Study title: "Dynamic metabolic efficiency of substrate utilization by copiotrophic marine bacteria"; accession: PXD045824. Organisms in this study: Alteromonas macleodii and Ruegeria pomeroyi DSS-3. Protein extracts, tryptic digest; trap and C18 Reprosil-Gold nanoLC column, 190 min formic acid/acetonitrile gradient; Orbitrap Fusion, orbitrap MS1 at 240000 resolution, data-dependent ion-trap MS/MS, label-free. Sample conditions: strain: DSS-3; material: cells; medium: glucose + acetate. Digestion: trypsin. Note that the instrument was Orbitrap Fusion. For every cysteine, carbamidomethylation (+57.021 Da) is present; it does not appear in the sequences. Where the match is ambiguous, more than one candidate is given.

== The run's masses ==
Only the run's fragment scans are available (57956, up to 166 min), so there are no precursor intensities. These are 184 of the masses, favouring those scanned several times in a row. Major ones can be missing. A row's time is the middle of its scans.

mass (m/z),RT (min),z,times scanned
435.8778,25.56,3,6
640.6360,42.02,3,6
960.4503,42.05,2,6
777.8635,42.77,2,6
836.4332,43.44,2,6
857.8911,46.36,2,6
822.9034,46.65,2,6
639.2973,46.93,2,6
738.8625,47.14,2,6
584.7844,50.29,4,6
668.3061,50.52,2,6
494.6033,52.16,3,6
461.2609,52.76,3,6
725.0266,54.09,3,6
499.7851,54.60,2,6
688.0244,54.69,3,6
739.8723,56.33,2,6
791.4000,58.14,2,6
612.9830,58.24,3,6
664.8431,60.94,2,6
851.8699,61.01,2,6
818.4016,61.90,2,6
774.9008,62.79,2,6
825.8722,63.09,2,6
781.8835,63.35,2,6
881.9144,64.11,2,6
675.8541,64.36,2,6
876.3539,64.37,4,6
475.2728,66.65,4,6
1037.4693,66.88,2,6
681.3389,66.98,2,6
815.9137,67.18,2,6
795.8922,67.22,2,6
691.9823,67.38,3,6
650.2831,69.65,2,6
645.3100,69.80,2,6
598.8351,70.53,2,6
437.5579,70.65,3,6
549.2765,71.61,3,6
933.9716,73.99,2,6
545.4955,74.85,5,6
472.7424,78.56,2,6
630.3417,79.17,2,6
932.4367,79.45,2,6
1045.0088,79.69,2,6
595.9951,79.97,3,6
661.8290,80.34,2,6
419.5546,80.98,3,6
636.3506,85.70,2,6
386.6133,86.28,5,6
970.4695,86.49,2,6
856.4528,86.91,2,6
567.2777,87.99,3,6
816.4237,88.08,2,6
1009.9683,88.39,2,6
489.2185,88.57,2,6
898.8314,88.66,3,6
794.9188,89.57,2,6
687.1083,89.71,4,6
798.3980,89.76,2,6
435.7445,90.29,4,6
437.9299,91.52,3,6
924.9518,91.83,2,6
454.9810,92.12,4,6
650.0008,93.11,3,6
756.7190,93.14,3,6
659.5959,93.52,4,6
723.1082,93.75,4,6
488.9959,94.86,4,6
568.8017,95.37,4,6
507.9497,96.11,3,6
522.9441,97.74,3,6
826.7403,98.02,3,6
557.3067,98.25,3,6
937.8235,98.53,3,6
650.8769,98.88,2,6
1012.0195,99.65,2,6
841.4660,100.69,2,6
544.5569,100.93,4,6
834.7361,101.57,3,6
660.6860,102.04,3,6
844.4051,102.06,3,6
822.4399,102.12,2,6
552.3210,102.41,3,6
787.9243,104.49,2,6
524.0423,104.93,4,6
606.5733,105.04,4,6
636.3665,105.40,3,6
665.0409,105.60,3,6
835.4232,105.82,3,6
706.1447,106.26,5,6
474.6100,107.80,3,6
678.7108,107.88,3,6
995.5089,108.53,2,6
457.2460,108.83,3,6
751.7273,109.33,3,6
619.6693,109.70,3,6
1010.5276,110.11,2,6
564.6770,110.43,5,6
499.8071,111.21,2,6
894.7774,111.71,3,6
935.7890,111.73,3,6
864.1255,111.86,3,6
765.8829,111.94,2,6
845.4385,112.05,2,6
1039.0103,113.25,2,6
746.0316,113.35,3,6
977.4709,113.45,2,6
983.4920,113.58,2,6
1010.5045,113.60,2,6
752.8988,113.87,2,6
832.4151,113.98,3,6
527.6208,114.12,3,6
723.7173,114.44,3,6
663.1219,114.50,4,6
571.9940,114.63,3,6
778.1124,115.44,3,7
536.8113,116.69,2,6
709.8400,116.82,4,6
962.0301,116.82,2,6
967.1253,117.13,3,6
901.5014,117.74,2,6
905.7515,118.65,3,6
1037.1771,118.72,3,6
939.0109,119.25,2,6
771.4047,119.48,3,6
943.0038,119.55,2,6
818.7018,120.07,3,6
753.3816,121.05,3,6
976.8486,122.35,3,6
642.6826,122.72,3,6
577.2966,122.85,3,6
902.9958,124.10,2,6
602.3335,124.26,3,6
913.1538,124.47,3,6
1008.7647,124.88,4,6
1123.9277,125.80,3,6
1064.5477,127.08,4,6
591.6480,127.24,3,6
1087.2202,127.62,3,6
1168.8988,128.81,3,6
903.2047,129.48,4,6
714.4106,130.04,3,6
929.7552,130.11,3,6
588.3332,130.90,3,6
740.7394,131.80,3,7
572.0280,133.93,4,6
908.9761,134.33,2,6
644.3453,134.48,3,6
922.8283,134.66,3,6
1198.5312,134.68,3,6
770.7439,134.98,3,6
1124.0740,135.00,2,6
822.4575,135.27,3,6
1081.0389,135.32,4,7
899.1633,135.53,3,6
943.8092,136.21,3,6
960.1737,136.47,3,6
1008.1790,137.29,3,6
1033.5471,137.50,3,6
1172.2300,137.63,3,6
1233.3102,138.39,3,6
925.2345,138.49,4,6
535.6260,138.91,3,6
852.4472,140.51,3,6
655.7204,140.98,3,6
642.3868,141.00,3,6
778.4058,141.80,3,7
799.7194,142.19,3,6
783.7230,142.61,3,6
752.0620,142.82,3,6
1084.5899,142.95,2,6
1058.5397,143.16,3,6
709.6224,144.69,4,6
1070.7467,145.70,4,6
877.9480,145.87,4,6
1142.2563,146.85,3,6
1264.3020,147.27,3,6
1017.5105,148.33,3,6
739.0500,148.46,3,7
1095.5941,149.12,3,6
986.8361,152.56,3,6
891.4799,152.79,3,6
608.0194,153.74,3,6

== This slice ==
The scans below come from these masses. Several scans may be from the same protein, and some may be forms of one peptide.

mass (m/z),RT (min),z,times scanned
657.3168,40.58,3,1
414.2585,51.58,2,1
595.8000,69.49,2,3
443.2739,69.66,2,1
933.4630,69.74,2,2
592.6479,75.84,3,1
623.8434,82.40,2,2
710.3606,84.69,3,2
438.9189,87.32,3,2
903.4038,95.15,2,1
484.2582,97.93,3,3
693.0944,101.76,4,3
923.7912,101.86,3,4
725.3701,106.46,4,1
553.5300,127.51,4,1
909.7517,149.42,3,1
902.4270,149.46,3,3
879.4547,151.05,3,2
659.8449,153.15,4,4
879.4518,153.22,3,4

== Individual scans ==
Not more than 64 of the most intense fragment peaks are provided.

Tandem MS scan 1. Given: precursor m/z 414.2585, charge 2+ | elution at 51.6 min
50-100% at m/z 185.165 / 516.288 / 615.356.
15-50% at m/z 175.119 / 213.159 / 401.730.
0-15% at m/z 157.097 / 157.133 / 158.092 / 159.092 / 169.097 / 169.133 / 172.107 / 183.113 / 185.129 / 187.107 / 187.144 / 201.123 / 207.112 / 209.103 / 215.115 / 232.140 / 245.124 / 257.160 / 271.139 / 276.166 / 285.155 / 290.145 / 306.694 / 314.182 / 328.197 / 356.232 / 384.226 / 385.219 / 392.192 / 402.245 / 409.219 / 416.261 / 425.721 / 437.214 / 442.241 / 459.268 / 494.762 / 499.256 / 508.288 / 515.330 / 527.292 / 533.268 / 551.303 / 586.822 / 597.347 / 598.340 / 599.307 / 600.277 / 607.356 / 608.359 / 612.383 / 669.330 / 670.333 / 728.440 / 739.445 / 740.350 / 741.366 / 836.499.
Marked peaks:
175.12: y1 +R
232.14: y2 +G
402.25: y4 +GL
459.27: y5 +G
516.29: y6 +G
615.36: y7 +V
728.44: y8 +I
213.16: b2 +VI
158.09: y1-17
215.12: y2-17
328.20: y3-17
385.22: y4-17
442.24: y5-17
499.26: y6-17
185.17: a2
157.10: VG internal
271.14: VGGG internal
285.16: GGGL internal
Peptide call: VIVGGGLGR (99%)

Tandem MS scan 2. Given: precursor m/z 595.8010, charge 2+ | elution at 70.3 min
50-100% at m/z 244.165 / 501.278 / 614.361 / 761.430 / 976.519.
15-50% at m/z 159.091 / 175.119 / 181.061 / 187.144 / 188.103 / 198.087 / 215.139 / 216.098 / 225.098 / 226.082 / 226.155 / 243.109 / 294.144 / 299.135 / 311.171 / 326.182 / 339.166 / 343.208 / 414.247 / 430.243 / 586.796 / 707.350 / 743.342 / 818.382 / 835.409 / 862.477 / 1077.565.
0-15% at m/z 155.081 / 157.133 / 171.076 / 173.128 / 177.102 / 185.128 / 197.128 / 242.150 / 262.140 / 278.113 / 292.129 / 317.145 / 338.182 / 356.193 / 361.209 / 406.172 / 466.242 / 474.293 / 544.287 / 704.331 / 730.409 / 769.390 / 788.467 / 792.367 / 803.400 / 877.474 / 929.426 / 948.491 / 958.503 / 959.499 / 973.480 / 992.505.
Marked peaks:
244.17: y2 +PK
430.24: y3 +W
544.29: y4 +N
707.35: y5 +Y
835.41: y6 +Q
948.49: y7 +I
243.11: b2 +QN
356.19: b3 +I
226.16: y2-18
818.38: y6-17
225.10: b2-18
226.08: b2-17
338.18: b3-18
339.17: b3-17
466.24: b4-18
743.34: b6-18
929.43: b7-18
586.80: parent-18^2
406.17: QYN internal
159.09: immonium W
Peptide call: QNIQYNWPK (99%)
Another precursor seems to contribute: ITNTFLSAPAR [z=2] - y1 175.12, b2 215.14, y3 343.21, y4 414.25, y5 501.28, y6 614.36, y7 761.43, y8 862.48, y9 976.52, y10 1077.57

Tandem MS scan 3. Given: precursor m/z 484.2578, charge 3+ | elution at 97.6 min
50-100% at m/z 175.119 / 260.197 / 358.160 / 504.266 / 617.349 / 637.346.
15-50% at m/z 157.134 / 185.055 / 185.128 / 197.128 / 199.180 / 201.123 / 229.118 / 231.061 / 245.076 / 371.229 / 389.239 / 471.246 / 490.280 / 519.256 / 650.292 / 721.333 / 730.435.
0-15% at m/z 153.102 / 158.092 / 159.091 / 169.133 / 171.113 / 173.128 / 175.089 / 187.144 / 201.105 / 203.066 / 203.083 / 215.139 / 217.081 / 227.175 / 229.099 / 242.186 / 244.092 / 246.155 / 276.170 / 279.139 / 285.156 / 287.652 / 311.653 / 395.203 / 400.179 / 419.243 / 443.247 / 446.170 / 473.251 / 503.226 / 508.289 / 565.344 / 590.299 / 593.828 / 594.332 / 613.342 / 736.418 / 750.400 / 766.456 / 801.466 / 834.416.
Marked peaks:
260.20: y2 +IK
389.24: y3 +E
504.27: y4 +D
617.35: y5 +L
730.44: y6 +L
801.47: y7 +A
276.17: b2 +FK
519.26: b5 +GAD
650.29: b6 +M
721.33: b7 +A
834.42: b8 +L
242.19: y2-18
371.23: y3-18
158.09: b3-18^2
244.09: GAD internal
358.16: LDE internal
471.25: LLDE internal
Peptide call: FKGADMALLDEIK (99%)

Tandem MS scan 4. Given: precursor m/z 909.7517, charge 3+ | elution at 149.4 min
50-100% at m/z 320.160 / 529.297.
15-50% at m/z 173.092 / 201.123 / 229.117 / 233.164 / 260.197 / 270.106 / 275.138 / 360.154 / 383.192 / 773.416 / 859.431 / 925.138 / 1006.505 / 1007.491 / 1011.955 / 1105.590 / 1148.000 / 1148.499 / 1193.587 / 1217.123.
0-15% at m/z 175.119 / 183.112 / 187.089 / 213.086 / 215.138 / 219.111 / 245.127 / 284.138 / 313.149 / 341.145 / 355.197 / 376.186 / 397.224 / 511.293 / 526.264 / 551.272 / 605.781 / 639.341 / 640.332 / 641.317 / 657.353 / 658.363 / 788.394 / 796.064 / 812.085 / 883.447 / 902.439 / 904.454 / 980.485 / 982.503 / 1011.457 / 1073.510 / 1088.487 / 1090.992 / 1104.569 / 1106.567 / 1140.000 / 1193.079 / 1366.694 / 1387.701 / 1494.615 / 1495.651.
Marked peaks:
260.20: y2 +LK
529.30: y5 +PGD
657.35: y6 +Q
788.39: y7 +M
859.43: y8 +A
1006.51: y9 +F
1011.46: y17^2
1148.00: y20^2 +DGT
173.09: b2 +TA
320.16: b3 +F
1494.62: b13
511.29: y5-18
639.34: y6-18
640.33: y6-17
270.11: PGD internal
376.19: FID internal
383.19: PGDL internal
1011.96: y17^2+i
1148.50: y20^2+i
Peptide call: TAFIDGTPFDFMEQVFAMQPGDLK with a sodium ion in place of a proton (+21.982 Da) (unlocalised) (90%)

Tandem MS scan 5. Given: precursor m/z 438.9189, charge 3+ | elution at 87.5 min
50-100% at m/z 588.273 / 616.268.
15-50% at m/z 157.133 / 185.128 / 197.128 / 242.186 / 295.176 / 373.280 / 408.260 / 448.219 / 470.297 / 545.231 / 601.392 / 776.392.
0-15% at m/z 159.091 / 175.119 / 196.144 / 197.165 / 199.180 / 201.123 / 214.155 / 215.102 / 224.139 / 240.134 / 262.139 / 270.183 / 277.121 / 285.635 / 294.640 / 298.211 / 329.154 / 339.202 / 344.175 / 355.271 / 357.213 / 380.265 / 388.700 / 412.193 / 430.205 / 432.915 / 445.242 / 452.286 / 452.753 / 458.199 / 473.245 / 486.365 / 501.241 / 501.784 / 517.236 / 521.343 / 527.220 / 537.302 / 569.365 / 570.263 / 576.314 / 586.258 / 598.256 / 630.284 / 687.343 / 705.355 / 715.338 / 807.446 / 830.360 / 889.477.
Marked peaks:
262.14: y2 +DK
448.22: y3 +W
576.31: y4 +K
705.36: y5 +E
776.39: y6 +A
388.70: y6^2
889.48: y7 +L
445.24: y7^2
501.78: y8^2 +L
537.30: y9^2 +A
430.21: y3-18
687.34: y5-18
344.18: y5-18^2
224.14: b2-18
295.18: b3-18
408.26: b4-18
521.34: b5-18
214.16: a2
432.92: parent-18^3
298.21: LAL internal
159.09: immonium W
Peptide call: QLALLAEKWDK (99%)
Another precursor seems to contribute: DGRESAVDLKLL [z=3] - b3 329.15, y3 373.28, b4 458.20, y4 486.37, b5 545.23, y5 601.39, b6 616.27, b7 715.34, b8 830.36

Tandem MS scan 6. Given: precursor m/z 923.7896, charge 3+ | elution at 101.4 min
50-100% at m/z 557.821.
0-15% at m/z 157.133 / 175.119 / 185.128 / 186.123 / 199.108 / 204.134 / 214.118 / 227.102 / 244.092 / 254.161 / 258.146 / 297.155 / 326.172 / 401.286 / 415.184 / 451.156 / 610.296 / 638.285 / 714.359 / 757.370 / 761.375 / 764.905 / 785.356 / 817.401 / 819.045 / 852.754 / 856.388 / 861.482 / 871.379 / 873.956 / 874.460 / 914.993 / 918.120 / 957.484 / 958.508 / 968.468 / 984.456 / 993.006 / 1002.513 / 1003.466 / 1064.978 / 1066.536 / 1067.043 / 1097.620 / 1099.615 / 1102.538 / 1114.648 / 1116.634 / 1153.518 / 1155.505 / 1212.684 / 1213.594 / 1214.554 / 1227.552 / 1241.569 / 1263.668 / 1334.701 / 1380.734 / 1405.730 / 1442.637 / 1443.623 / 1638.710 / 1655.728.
Marked peaks:
175.12: y1 +R
401.29: y3 +LL
861.48: y7
1114.65: y9 +PR
557.82: y9^2
764.91: y13^2
957.48: y18^2
993.01: y19^2 +A
1066.54: y20^2 +F
852.75: y24^3
214.12: b2 +NV
638.29: b6
785.36: b7 +F
856.39: b8 +A
984.46: b10 +GA
1241.57: b13 +AAD
1655.73: b17
1003.47: b20^2 +PRP
1097.62: y9-17
297.16: b3-18
1638.71: b17-17
186.12: a2
610.30: a6
918.12: parent-17^3
254.16: PR internal
415.18: ADEV internal
714.36: PRPYAE internal
1067.04: y20^2+i
Peptide call: NVTADHFAGAAADEVADPRPYAELLR (90%)

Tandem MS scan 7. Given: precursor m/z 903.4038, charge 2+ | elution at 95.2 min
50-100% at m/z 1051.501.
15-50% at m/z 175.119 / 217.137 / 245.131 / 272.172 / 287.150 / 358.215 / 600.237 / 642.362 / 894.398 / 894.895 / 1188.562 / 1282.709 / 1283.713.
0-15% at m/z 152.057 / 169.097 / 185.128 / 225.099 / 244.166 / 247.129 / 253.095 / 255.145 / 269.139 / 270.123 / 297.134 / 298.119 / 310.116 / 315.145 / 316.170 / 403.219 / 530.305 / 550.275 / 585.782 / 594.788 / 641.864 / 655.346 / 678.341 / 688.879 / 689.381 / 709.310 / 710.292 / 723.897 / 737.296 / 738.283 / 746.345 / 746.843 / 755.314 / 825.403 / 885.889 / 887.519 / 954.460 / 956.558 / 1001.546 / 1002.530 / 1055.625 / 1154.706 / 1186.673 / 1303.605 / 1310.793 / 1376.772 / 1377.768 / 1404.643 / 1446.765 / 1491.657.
Marked peaks:
175.12: y1 +R
272.17: y2 +P
403.22: y3 +M
550.28: y4 +F
678.34: y5 +Q
825.40: y6 +F
954.46: y7 +E
1051.50: y8 +P
1188.56: y9 +H
594.79: y9^2
1303.61: y10 +D
1404.64: y11 +T
1491.66: y12 +S
746.35: y12^2
315.15: b2 +QW
755.31: b6
255.15: y2-17
585.78: y9-18^2
297.13: b2-18
298.12: b2-17
600.24: b5-18
737.30: b6-18
738.28: b6-17
287.15: a2
894.40: parent-18^2
894.90: parent-17^2
225.10: DH-28 internal
253.10: DH internal
746.84: y12^2+i
Peptide call: QWSTDHPEFQFMPR (99%)

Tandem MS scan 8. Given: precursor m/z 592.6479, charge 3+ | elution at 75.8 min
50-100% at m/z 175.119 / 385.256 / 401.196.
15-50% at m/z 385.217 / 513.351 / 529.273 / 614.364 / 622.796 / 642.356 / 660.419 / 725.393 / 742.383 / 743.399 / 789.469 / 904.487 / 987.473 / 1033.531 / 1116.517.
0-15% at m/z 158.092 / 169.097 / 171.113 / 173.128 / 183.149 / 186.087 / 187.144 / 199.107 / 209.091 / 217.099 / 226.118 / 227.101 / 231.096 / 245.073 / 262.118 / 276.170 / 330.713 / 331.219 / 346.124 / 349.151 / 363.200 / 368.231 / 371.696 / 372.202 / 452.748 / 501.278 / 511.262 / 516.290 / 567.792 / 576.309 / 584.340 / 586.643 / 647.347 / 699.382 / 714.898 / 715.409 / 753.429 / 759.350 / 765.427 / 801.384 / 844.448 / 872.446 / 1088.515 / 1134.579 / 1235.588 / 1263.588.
Marked peaks:
175.12: y1 +R
385.26: y3 +PL
513.35: y4 +K
660.42: y5 +F
330.71: y5^2
789.47: y6 +E
904.49: y7 +D
452.75: y7^2
1033.53: y8 +E
1134.58: y9 +T
567.79: y9^2
385.22: b3 +RID
529.27: b5 +GS
642.36: b6 +L
743.40: b7 +T
372.20: b7^2
872.45: b8 +E
987.47: b9 +D
1116.52: b10 +E
1263.59: b11 +F
158.09: y1-17
368.23: y3-17
511.26: b5-18
725.39: b7-18
363.20: b7-18^2
501.28: a5
614.36: a6
715.41: a7
844.45: a8
1088.52: a10
1235.59: a11
586.64: parent-18^3
231.10: TE internal
276.17: FK internal
346.12: TED internal
Peptide call: RIDGSLTEDEFKPLR (99%)

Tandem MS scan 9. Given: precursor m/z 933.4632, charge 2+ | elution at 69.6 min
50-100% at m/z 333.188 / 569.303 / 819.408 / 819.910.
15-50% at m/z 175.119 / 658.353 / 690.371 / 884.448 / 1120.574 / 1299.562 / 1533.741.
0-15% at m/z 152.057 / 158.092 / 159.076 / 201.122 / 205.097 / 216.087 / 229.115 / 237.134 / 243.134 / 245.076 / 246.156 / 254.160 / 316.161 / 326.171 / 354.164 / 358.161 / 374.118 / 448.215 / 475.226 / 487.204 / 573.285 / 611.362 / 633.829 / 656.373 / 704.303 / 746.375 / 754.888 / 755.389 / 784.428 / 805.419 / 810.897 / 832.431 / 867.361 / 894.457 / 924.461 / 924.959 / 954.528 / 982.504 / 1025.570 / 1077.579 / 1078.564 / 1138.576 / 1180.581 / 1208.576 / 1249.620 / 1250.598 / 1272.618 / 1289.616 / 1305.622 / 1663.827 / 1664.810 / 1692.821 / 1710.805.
Marked peaks:
175.12: y1 +R
246.16: y2 +A
333.19: y3 +S
448.22: y4 +D
658.35: y6 +PL
884.45: y8 +PE
569.30: y10^2 +PR
633.83: y11^2 +E
690.37: y12^2 +L
754.89: y13^2 +E
819.41: y14^2 +E
229.12: b2 +LD
358.16: b3 +E
487.20: b4 +E
1208.58: b10
1305.62: b11 +P
1533.74: b13 +LD
810.90: b14^2 +S
158.09: y1-17
316.16: y3-17
1120.57: y10-17
1249.62: y11-17
746.38: y13-17^2
201.12: a2
1180.58: a10
924.46: parent-18^2
924.96: parent-17^2
159.08: SA internal
243.13: EL internal
245.08: DE internal
254.16: PR internal
326.17: PLD internal
374.12: DEE internal
755.39: y13^2+i
819.91: y14^2+i
Peptide call: LDEELEPRPEPLDSAR (99%)

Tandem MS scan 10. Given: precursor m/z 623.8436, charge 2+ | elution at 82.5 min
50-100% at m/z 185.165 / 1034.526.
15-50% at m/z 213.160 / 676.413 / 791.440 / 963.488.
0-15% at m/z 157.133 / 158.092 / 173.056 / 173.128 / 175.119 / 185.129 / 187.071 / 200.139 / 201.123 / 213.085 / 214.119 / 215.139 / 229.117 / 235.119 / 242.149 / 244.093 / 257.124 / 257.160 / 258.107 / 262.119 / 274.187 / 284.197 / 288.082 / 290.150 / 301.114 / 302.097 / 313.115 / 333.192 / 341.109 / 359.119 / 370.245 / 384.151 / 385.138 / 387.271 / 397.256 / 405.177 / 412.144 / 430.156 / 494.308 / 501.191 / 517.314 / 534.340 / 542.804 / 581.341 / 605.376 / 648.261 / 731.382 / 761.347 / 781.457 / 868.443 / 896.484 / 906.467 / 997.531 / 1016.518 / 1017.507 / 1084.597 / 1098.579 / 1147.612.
Marked peaks:
175.12: y1 +R
274.19: y2 +V
387.27: y3 +I
534.34: y4 +F
605.38: y5 +A
676.41: y6 +A
791.44: y7 +D
906.47: y8 +D
963.49: y9 +G
1034.53: y10 +A
1147.61: y11 +I
213.16: b2 +VI
284.20: b3 +A
158.09: y1-17
257.16: y2-17
370.25: y3-17
517.31: y4-17
1016.52: y10-18
1017.51: y10-17
185.17: a2
157.13: IA-28 internal
173.06: GD internal
185.13: IA internal
187.07: DA internal
242.15: IAG internal
244.09: AGD internal
258.11: DAA internal
288.08: GDD internal
290.15: AAF internal
302.10: DDA internal
359.12: AGDD internal
405.18: DAAF internal
Peptide call: VIAGDDAAFIVR (99%)

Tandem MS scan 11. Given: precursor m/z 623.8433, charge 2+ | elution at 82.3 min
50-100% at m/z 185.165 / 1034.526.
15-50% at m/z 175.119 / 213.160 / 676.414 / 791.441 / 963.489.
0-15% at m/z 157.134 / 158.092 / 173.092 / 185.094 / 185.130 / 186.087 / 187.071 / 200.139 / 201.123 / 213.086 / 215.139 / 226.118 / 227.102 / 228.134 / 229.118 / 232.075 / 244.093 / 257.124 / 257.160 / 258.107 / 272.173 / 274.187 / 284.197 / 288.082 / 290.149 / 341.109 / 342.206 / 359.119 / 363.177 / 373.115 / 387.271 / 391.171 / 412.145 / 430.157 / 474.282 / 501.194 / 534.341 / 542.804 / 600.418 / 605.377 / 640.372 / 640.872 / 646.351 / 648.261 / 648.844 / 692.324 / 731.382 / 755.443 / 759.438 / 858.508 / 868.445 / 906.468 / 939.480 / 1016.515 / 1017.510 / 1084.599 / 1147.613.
The same precursor as scan 10 and at about the same time. Shared peaks include scan 10's y4, y5, y6, y7, y8, y9, y10 and y11.
Marked peaks:
175.12: y1 +R
274.19: y2 +V
387.27: y3 +I
534.34: y4 +F
605.38: y5 +A
676.41: y6 +A
791.44: y7 +D
906.47: y8 +D
963.49: y9 +G
1034.53: y10 +A
1147.61: y11 +I
213.16: b2 +VI
284.20: b3 +A
158.09: y1-17
257.16: y2-17
1016.52: y10-18
185.17: a2
157.13: IA-28 internal
185.13: IA internal
187.07: DA internal
244.09: AGD internal
258.11: DAA internal
288.08: GDD internal
290.15: AAF internal
359.12: AGDD internal
1017.51: y10-18+i
Peptide call: VIAGDDAAFIVR (99%)
Another precursor seems to contribute: AANLLTNNDAHGAEWIR [z=3] - b3 257.12, y3 474.28, y6 731.38, y7 868.45, y8 939.48

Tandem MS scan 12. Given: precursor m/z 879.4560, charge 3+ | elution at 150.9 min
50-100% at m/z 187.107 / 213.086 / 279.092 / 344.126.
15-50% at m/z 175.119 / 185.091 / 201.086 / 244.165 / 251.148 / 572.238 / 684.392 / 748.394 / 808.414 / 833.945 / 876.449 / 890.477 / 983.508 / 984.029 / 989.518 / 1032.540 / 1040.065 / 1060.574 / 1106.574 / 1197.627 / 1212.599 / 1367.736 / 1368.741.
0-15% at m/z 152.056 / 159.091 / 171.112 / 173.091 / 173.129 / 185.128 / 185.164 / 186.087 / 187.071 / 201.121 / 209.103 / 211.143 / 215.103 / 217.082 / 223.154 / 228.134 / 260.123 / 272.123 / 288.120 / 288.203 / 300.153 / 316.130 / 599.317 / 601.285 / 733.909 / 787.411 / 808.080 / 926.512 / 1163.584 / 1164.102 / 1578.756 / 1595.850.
Marked peaks:
175.12: y1 +R
288.20: y2 +I
748.39: y7
876.45: y8 +Q
1060.57: y10 +AI
1197.63: y11 +H
599.32: y11^2
1367.74: y13 +GL
733.91: y14^2 +V
1595.85: y15 +E
833.95: y16^2 +A
890.48: y17^2 +L
983.51: y19^2 +DA
1040.07: y20^2 +L
808.08: y23^3 +PDM
215.10: b2 +DV
187.11: a2
300.15: LDA internal
344.13: PDM internal
572.24: PDMLD internal
808.41: y23^3+i
1368.74: y13+i
Peptide call: DVPDMLDALAEVGLHAIQTSGNTIR (90%)

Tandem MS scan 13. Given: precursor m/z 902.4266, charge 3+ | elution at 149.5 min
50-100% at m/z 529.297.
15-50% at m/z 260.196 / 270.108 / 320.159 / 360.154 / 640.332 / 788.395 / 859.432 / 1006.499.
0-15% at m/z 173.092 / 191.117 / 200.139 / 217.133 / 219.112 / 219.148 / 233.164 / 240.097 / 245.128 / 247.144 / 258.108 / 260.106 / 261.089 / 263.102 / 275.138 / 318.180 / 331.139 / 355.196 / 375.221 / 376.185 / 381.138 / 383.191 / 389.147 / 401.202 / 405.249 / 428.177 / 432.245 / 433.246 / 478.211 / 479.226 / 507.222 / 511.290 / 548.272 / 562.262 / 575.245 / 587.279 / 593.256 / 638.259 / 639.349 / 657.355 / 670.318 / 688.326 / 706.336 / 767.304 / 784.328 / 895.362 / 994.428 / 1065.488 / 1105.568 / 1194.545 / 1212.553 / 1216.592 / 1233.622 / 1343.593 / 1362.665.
Relative to scan 4, this peptide measures about 21.98 Da lighter. The peaks in common include scan 4's b2, b3, y2, y5, y6, y7, y8 and y9.
Marked peaks:
260.20: y2 +LK
375.22: y3 +D
432.25: y4 +G
529.30: y5 +P
657.36: y6 +Q
788.40: y7 +M
859.43: y8 +A
1006.50: y9 +F
1105.57: y10 +V
1233.62: y11 +Q
1362.67: y12 +E
173.09: b2 +TA
320.16: b3 +F
433.25: b4 +I
548.27: b5 +D
706.34: b7 +GT
1065.49: b10 +PFD
1212.55: b11 +F
1343.59: b12 +M
511.29: y5-18
639.35: y6-18
640.33: y6-17
1216.59: y11-17
587.28: b6-18
688.33: b7-18
1194.55: b11-18
405.25: a4
191.12: AF-28 internal
217.13: PF-28 internal
219.11: AF internal
219.15: VF-28 internal
240.10: EQ-18 internal
245.13: PF internal
247.14: VF internal
258.11: EQ internal
260.11: MQ internal
261.09: ME internal
263.10: FD internal
270.11: PGD internal
318.18: VFA internal
360.15: PFD internal
376.19: FID internal
383.19: PGDL internal
389.15: MEQ internal
478.21: FAMQ internal
507.22: PFDF internal
638.26: PFDFM internal
767.30: PFDFME internal
Peptide call: TAFIDGTPFDFMEQVFAMQPGDLK (99%)

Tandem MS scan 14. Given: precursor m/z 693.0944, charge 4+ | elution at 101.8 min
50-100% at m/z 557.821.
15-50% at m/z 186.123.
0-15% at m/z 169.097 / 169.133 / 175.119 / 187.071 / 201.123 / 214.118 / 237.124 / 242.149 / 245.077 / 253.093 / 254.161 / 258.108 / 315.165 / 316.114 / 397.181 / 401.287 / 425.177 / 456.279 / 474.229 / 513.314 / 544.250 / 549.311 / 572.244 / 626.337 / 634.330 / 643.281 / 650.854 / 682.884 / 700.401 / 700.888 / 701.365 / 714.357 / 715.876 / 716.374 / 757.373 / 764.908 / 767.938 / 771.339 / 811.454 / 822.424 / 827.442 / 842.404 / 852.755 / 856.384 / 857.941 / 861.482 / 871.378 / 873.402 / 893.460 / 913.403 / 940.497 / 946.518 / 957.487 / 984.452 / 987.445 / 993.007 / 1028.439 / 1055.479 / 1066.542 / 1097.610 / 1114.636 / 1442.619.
The same neutral mass as scan 6, in a different charge state and at about the same time. The peaks in common include that scan's y7, y9, y9^2, y13^2, y18^2, y19^2, y20^2 and y24^3.
Marked peaks:
175.12: y1 +R
401.29: y3 +LL
861.48: y7
1114.64: y9 +PR
557.82: y9^2
650.85: y11^2 +AD
764.91: y13^2 +EV
822.42: y14^2 +D
857.94: y15^2 +A
893.46: y16^2 +A
957.49: y18^2 +GA
993.01: y19^2 +A
1066.54: y20^2 +F
852.76: y24^3
214.12: b2 +NV
315.17: b3 +T
984.45: b10
1097.61: y9-17
549.31: y9-17^2
186.12: a2
187.07: AD internal
201.12: VT internal
245.08: DE internal
253.09: DH internal
254.16: PR internal
258.11: AAD internal
316.11: ADE internal
425.18: TADH internal
714.36: PRPYAE internal
Peptide call: NVTADHFAGAAADEVADPRPYAELLR (99%)

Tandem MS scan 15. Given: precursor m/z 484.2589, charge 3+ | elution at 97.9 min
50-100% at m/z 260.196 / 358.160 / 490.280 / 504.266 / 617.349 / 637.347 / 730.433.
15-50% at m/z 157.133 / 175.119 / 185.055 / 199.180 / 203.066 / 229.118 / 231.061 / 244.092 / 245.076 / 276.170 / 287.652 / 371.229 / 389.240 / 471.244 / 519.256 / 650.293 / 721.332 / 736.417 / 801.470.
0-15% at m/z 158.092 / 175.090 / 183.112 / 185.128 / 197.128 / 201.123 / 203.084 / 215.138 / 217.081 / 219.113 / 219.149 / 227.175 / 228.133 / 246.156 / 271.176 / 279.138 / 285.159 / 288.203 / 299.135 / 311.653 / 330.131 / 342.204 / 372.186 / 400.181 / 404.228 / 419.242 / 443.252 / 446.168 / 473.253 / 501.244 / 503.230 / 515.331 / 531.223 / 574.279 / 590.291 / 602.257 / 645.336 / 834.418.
The same precursor as scan 3 and at about the same time. Shared peaks include that scan's b7, b8, y2, y3, y4, y5, y6 and y7.
Marked peaks:
260.20: y2 +IK
389.24: y3 +E
504.27: y4 +D
617.35: y5 +L
730.43: y6 +L
801.47: y7 +A
276.17: b2 +FK
404.23: b4 +GA
519.26: b5 +D
650.29: b6 +M
721.33: b7 +A
834.42: b8 +L
371.23: y3-18
158.09: b3-18^2
501.24: b5-18
244.09: GAD internal
342.20: LLD internal
358.16: LDE internal
372.19: KGAD internal
471.24: LLDE internal
Peptide call: FKGADMALLDEIK (99%)

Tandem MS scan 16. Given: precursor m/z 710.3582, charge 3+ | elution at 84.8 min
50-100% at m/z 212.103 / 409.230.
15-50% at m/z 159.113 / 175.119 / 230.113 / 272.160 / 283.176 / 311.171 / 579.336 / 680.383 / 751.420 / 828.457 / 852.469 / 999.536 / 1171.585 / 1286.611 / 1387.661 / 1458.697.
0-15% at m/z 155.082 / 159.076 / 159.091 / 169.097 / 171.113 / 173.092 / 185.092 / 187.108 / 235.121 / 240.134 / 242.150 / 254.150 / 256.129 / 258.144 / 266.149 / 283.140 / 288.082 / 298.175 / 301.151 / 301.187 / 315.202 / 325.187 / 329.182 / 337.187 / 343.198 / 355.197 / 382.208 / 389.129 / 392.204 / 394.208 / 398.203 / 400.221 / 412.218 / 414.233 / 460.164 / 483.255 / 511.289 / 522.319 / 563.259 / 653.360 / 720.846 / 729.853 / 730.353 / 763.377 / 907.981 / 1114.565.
Marked peaks:
175.12: y1 +R
409.23: y3 +PH
522.32: y4 +L
579.34: y5 +G
680.38: y6 +T
751.42: y7 +A
852.47: y8 +T
999.54: y9 +F
1114.57: y10 +D
1171.59: y11 +G
1286.61: y12 +D
1387.66: y13 +T
1458.70: y14 +A
729.85: y14^2
230.11: b3 +AAS
329.18: b4 +V
400.22: b5 +A
392.20: y3-17
720.85: y14-18^2
212.10: b3-18
311.17: b4-18
382.21: b5-18
483.26: b6-18
653.36: b8-18
301.19: a4
155.08: AT-18 internal
159.08: AS internal
159.11: SV-28 internal
169.10: SV-18 internal
171.11: VA internal
173.09: AT internal
187.11: SV internal
235.12: PH internal
240.13: ASV-18 internal
242.15: GLA internal
254.15: VAT-18 internal
258.14: ASV internal
272.16: VAT internal
288.08: DGD internal
343.20: ATGL internal
389.13: TDGD internal
730.35: y14^2+i
Peptide call: AASVATGLATDGDFTATGLPHR (99%)

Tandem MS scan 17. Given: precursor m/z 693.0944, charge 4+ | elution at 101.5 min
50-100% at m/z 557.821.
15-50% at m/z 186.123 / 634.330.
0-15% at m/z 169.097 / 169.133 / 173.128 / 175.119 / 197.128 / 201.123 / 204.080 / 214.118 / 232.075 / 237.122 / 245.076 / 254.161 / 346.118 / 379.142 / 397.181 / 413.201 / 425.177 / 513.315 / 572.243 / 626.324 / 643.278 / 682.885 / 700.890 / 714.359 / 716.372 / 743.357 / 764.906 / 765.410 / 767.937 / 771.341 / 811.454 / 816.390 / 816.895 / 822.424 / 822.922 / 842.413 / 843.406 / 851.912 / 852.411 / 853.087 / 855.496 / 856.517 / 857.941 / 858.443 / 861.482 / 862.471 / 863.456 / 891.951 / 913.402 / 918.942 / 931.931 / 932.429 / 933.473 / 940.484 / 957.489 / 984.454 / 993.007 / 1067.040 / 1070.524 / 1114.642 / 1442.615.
Same precursor as scan 14 and at about the same time. The peaks in common include scan 14's y7, y9, y9^2, y13^2, y14^2, y15^2, y18^2 and y19^2.
Marked peaks:
175.12: y1 +R
861.48: y7
1114.64: y9 +PR
557.82: y9^2
764.91: y13^2
822.42: y14^2 +D
857.94: y15^2 +A
957.49: y18^2 +GAA
993.01: y19^2 +A
214.12: b2 +NV
984.45: b10
186.12: a2
173.13: VT-28 internal
201.12: VT internal
245.08: DE internal
254.16: PR internal
425.18: TADH internal
714.36: PRPYAE internal
765.41: y13^2+i
822.92: y14^2+i
858.44: y15^2+i
Peptide call: NVTADHFAGAAADEVADPRPYAELLR (90%)

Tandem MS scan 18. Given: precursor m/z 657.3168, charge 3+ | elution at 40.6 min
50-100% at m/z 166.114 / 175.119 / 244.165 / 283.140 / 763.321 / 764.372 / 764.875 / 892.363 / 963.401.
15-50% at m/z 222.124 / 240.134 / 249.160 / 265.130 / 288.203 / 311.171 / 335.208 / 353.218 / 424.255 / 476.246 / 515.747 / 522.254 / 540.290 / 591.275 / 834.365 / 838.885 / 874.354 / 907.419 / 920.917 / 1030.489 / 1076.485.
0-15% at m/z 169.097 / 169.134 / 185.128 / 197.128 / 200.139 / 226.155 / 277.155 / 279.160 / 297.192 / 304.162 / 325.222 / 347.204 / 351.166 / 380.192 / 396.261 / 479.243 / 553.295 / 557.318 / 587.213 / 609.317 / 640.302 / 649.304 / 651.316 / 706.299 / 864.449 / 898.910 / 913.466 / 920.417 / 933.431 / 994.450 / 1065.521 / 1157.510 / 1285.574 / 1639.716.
Marked peaks:
175.12: y1 +R
166.11: y2^2 +R
557.32: y4 +PE
279.16: y4^2
640.30: y10^2
522.25: y12^3 +ER
277.16: b2 +LY
907.42: b7
994.45: b8 +S
1157.51: b9 +Y
1285.57: b10 +Q
1639.72: b13 +QPE
222.12: y3-17^2
540.29: y4-17
838.89: y13-17^2
920.42: y14-17^2
249.16: a2
651.32: parent-18^3
920.92: y14-17^2+i
Peptide call: LYEERESSYQQPERR (99%)

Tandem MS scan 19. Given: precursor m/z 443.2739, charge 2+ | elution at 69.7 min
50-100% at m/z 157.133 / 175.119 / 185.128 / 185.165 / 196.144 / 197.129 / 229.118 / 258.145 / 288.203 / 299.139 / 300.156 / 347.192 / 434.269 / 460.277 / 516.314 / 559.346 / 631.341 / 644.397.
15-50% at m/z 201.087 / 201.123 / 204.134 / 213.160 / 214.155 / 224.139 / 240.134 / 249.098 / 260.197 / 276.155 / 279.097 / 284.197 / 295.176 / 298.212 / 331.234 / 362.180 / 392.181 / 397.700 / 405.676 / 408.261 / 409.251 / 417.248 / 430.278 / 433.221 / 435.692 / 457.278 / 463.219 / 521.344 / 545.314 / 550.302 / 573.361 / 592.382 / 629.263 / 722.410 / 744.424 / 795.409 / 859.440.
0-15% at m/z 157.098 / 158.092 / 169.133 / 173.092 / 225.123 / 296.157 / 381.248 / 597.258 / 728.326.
Compared with scan 5, this peptide measures about 429.20 Da lighter. Shifted by that mass: scan 5's y5 to 276.16 (y2 here), y6 to 347.19 (y3 here), y7 to 460.28 (y4 here).
Marked peaks:
276.16: y2 +EK
347.19: y3 +A
460.28: y4 +L
573.36: y5 +L
644.40: y6 +A
258.15: y2-18
224.14: b2-18
225.12: b2-17
295.18: b3-18
296.16: b3-17
408.26: b4-18
521.34: b5-18
592.38: b6-18
722.41: b7-17
214.16: a2
434.27: parent-18^2
298.21: LAL internal
Peptide call: QLALLAEK (99%)
Another precursor seems to contribute: AALDVLER [z=2] - y1 175.12, y3 417.25, y4 516.31, y5 631.34, y6 744.42

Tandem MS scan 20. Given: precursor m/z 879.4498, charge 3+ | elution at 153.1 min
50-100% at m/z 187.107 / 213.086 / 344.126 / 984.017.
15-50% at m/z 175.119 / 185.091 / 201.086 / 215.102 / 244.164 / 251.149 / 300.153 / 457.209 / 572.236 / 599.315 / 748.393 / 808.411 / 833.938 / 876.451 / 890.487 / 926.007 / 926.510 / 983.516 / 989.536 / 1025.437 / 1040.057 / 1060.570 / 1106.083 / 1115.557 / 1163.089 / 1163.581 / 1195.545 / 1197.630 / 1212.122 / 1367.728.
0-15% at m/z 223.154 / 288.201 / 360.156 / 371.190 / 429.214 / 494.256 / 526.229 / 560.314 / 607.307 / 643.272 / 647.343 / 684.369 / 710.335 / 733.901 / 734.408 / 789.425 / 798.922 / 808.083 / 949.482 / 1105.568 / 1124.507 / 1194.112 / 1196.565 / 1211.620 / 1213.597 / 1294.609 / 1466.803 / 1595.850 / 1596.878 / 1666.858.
Same precursor as scan 12, but 2 min later. Shared peaks include that scan's y13, y14^2, y15, y16^2, y17^2, y19^2, y20^2 and y23^3.
Marked peaks:
175.12: y1 +R
288.20: y2 +I
560.31: y5 +GNT
647.34: y6 +S
748.39: y7 +T
876.45: y8 +Q
989.54: y9 +I
1060.57: y10 +A
1197.63: y11 +H
599.32: y11^2
1367.73: y13 +GL
684.37: y13^2
1466.80: y14 +V
733.90: y14^2
1595.85: y15 +E
1666.86: y16 +A
833.94: y16^2
890.49: y17^2 +L
926.01: y18^2 +A
983.52: y19^2 +D
1040.06: y20^2 +L
1105.57: y21^2 +M
1163.09: y22^2 +D
1211.62: y23^2 +P
808.08: y23^3
215.10: b2 +DV
789.43: y15-18^2
187.11: a2
185.09: PD-28 internal
201.09: AE internal
213.09: PD internal
223.15: LH-28 internal
251.15: LH internal
300.15: LDA internal
344.13: PDM internal
360.16: DML internal
371.19: DALA internal
457.21: PDML internal
572.24: PDMLD internal
643.27: PDMLDA internal
734.41: y14^2+i
808.41: y23^3+i
926.51: y18^2+i
984.02: y19^2+i
1163.58: y22^2+i
1212.12: y23^2+i
Peptide call: DVPDMLDALAEVGLHAIQTSGNTIR (99%)

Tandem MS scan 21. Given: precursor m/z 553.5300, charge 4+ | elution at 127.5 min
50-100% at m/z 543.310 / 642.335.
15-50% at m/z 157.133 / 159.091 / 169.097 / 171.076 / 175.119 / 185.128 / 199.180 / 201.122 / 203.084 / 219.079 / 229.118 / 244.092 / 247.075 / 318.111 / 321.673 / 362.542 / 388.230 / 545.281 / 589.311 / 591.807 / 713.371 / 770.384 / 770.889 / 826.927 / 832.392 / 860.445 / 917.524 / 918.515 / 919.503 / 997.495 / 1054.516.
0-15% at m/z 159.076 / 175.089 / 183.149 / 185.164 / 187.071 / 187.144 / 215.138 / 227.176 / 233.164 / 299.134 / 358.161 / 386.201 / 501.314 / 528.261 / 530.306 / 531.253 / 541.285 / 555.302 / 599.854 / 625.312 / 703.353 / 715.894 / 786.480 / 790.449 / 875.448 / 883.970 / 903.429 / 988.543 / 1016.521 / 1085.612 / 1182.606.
Marked peaks:
175.12: y1 +R
545.28: y4 +PSW
642.34: y5 +P
321.67: y5^2
713.37: y6 +A
860.45: y7 +F
997.50: y8 +H
1054.52: y9 +G
1182.61: y10 +K
591.81: y10^2
770.38: y13^2 +DEI
826.93: y14^2 +L
589.31: y15^3 +L
244.09: b3 +GAD
528.26: y4-17
625.31: y5-17
318.11: ADM internal
358.16: LDE internal
159.09: immonium W
770.89: y13^2+i
Peptide call: GADMALLDEIKGHFAPPSWR (99%)

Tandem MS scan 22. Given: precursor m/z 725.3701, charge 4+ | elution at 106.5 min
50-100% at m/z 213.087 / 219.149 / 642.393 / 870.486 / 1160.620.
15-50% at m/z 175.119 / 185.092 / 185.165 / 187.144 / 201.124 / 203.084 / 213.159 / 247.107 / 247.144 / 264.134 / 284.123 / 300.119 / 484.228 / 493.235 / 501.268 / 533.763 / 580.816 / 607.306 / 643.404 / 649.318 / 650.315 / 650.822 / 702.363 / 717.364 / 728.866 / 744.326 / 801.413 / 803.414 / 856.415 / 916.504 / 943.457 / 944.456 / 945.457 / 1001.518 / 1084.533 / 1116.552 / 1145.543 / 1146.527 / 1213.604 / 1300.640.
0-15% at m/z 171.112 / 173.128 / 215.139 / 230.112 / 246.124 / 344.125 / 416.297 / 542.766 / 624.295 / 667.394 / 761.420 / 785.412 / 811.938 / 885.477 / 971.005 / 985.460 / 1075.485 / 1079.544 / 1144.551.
Marked peaks:
175.12: y1 +R
971.01: y18^2
230.11: b3 +AAS
501.27: b6 +VAT
1160.62: y10-18
580.82: y10-18^2
Peptide call: AASVATGLATDGDFTATGLPHRVENGLTR (60%)

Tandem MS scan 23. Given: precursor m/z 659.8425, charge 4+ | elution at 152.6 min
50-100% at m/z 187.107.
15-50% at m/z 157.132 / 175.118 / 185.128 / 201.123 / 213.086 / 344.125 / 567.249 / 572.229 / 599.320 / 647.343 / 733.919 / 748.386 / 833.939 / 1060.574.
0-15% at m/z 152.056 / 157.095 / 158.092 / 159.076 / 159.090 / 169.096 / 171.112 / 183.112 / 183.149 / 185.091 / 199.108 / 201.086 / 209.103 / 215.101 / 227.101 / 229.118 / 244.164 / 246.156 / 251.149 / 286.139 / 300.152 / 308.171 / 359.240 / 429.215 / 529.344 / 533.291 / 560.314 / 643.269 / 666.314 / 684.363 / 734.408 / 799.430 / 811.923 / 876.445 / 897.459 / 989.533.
Same neutral mass as scan 12, in a different charge state, but 2 min later. Shared peaks include scan 12's b2, y1, y7, y8, y10, y11^2, y14^2 and y16^2.
Marked peaks:
175.12: y1 +R
560.31: y5
647.34: y6 +S
748.39: y7 +T
876.45: y8 +Q
989.53: y9 +I
1060.57: y10 +A
599.32: y11^2 +H
684.36: y13^2 +GL
733.92: y14^2 +V
833.94: y16^2 +AE
215.10: b2 +DV
158.09: y1-17
187.11: a2
157.10: VG internal
157.13: AL-28 internal
171.11: GL internal
185.09: PD-28 internal
185.13: AL internal
201.09: AE internal
201.12: LD-28 internal
209.10: HA internal
213.09: PD internal
229.12: LD internal
251.15: LH internal
286.14: EVG internal
300.15: LDA internal
308.17: GLH internal
344.13: PDM internal
643.27: PDMLDA internal
Peptide call: DVPDMLDALAEVGLHAIQTSGNTIR (90%)

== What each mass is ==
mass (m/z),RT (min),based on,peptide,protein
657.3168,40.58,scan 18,LYEERESSYQQPERR,PpiC domain-containing protein (Q5LRI3)
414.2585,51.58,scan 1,VIVGGGLGR,"Sulfite reductase, putative (Q5LQ62)"
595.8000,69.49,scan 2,QNIQYNWPK,"Sulfite reductase, putative (Q5LQ62)"
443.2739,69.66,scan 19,QLALLAEK,"Sulfite reductase, putative (Q5LQ62)"
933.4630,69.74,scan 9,LDEELEPRPEPLDSAR,PpiC domain-containing protein (Q5LRI3)
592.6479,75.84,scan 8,RIDGSLTEDEFKPLR,"Sulfite reductase, putative (Q5LQ62)"
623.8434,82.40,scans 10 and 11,VIAGDDAAFIVR,PpiC domain-containing protein (Q5LRI3)
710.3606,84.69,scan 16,AASVATGLATDGDFTATGLPHR,PpiC domain-containing protein (Q5LRI3)
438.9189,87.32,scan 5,QLALLAEKWDK,"Sulfite reductase, putative (Q5LQ62)"
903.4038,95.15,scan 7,QWSTDHPEFQFMPR,"Sulfite reductase, putative (Q5LQ62)"
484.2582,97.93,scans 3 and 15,FKGADMALLDEIK,"Sulfite reductase, putative (Q5LQ62)"
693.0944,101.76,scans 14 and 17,NVTADHFAGAAADEVADPRPYAELLR,"Sulfite reductase, putative (Q5LQ62)"
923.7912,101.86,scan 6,NVTADHFAGAAADEVADPRPYAELLR,"Sulfite reductase, putative (Q5LQ62)"
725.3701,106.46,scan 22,AASVATGLATDGDFTATGLPHRVENGLTR (uncertain),"PpiC domain-containing protein (Q5LRI3), if the peptide is right"
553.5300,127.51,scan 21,GADMALLDEIKGHFAPPSWR,"Sulfite reductase, putative (Q5LQ62)"
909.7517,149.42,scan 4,TAFIDGTPFDFMEQVFAMQPGDLK with a sodium ion in place of a proton (+21.982 Da); the site is not settled,PpiC domain-containing protein (Q5LRI3)
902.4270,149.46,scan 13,TAFIDGTPFDFMEQVFAMQPGDLK,PpiC domain-containing protein (Q5LRI3)
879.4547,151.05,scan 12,DVPDMLDALAEVGLHAIQTSGNTIR,"Sulfite reductase, putative (Q5LQ62)"
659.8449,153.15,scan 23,DVPDMLDALAEVGLHAIQTSGNTIR,"Sulfite reductase, putative (Q5LQ62)"
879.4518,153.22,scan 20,DVPDMLDALAEVGLHAIQTSGNTIR,"Sulfite reductase, putative (Q5LQ62)"

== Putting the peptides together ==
- Scans 1, 2, 3, 5, 6, 7, 8, 12, 14, 15, 17, 19, 20, 21 and 23: 10 peptides of Sulfite reductase, putative (SPO2634, Q5LQ62). These scans cover residues 26-40, 70-80, 89-97, 100-164, 200-208 and 277-298 of its 554 residues.
- Scans 4, 9, 10, 11, 13, 16 and 18: 5 peptides of PpiC domain-containing protein (SPO2145, Q5LRI3). These scans cover residues 253-267, 454-469, 489-510 and 518-553 of its 614 residues. Scan 22 may belong here too.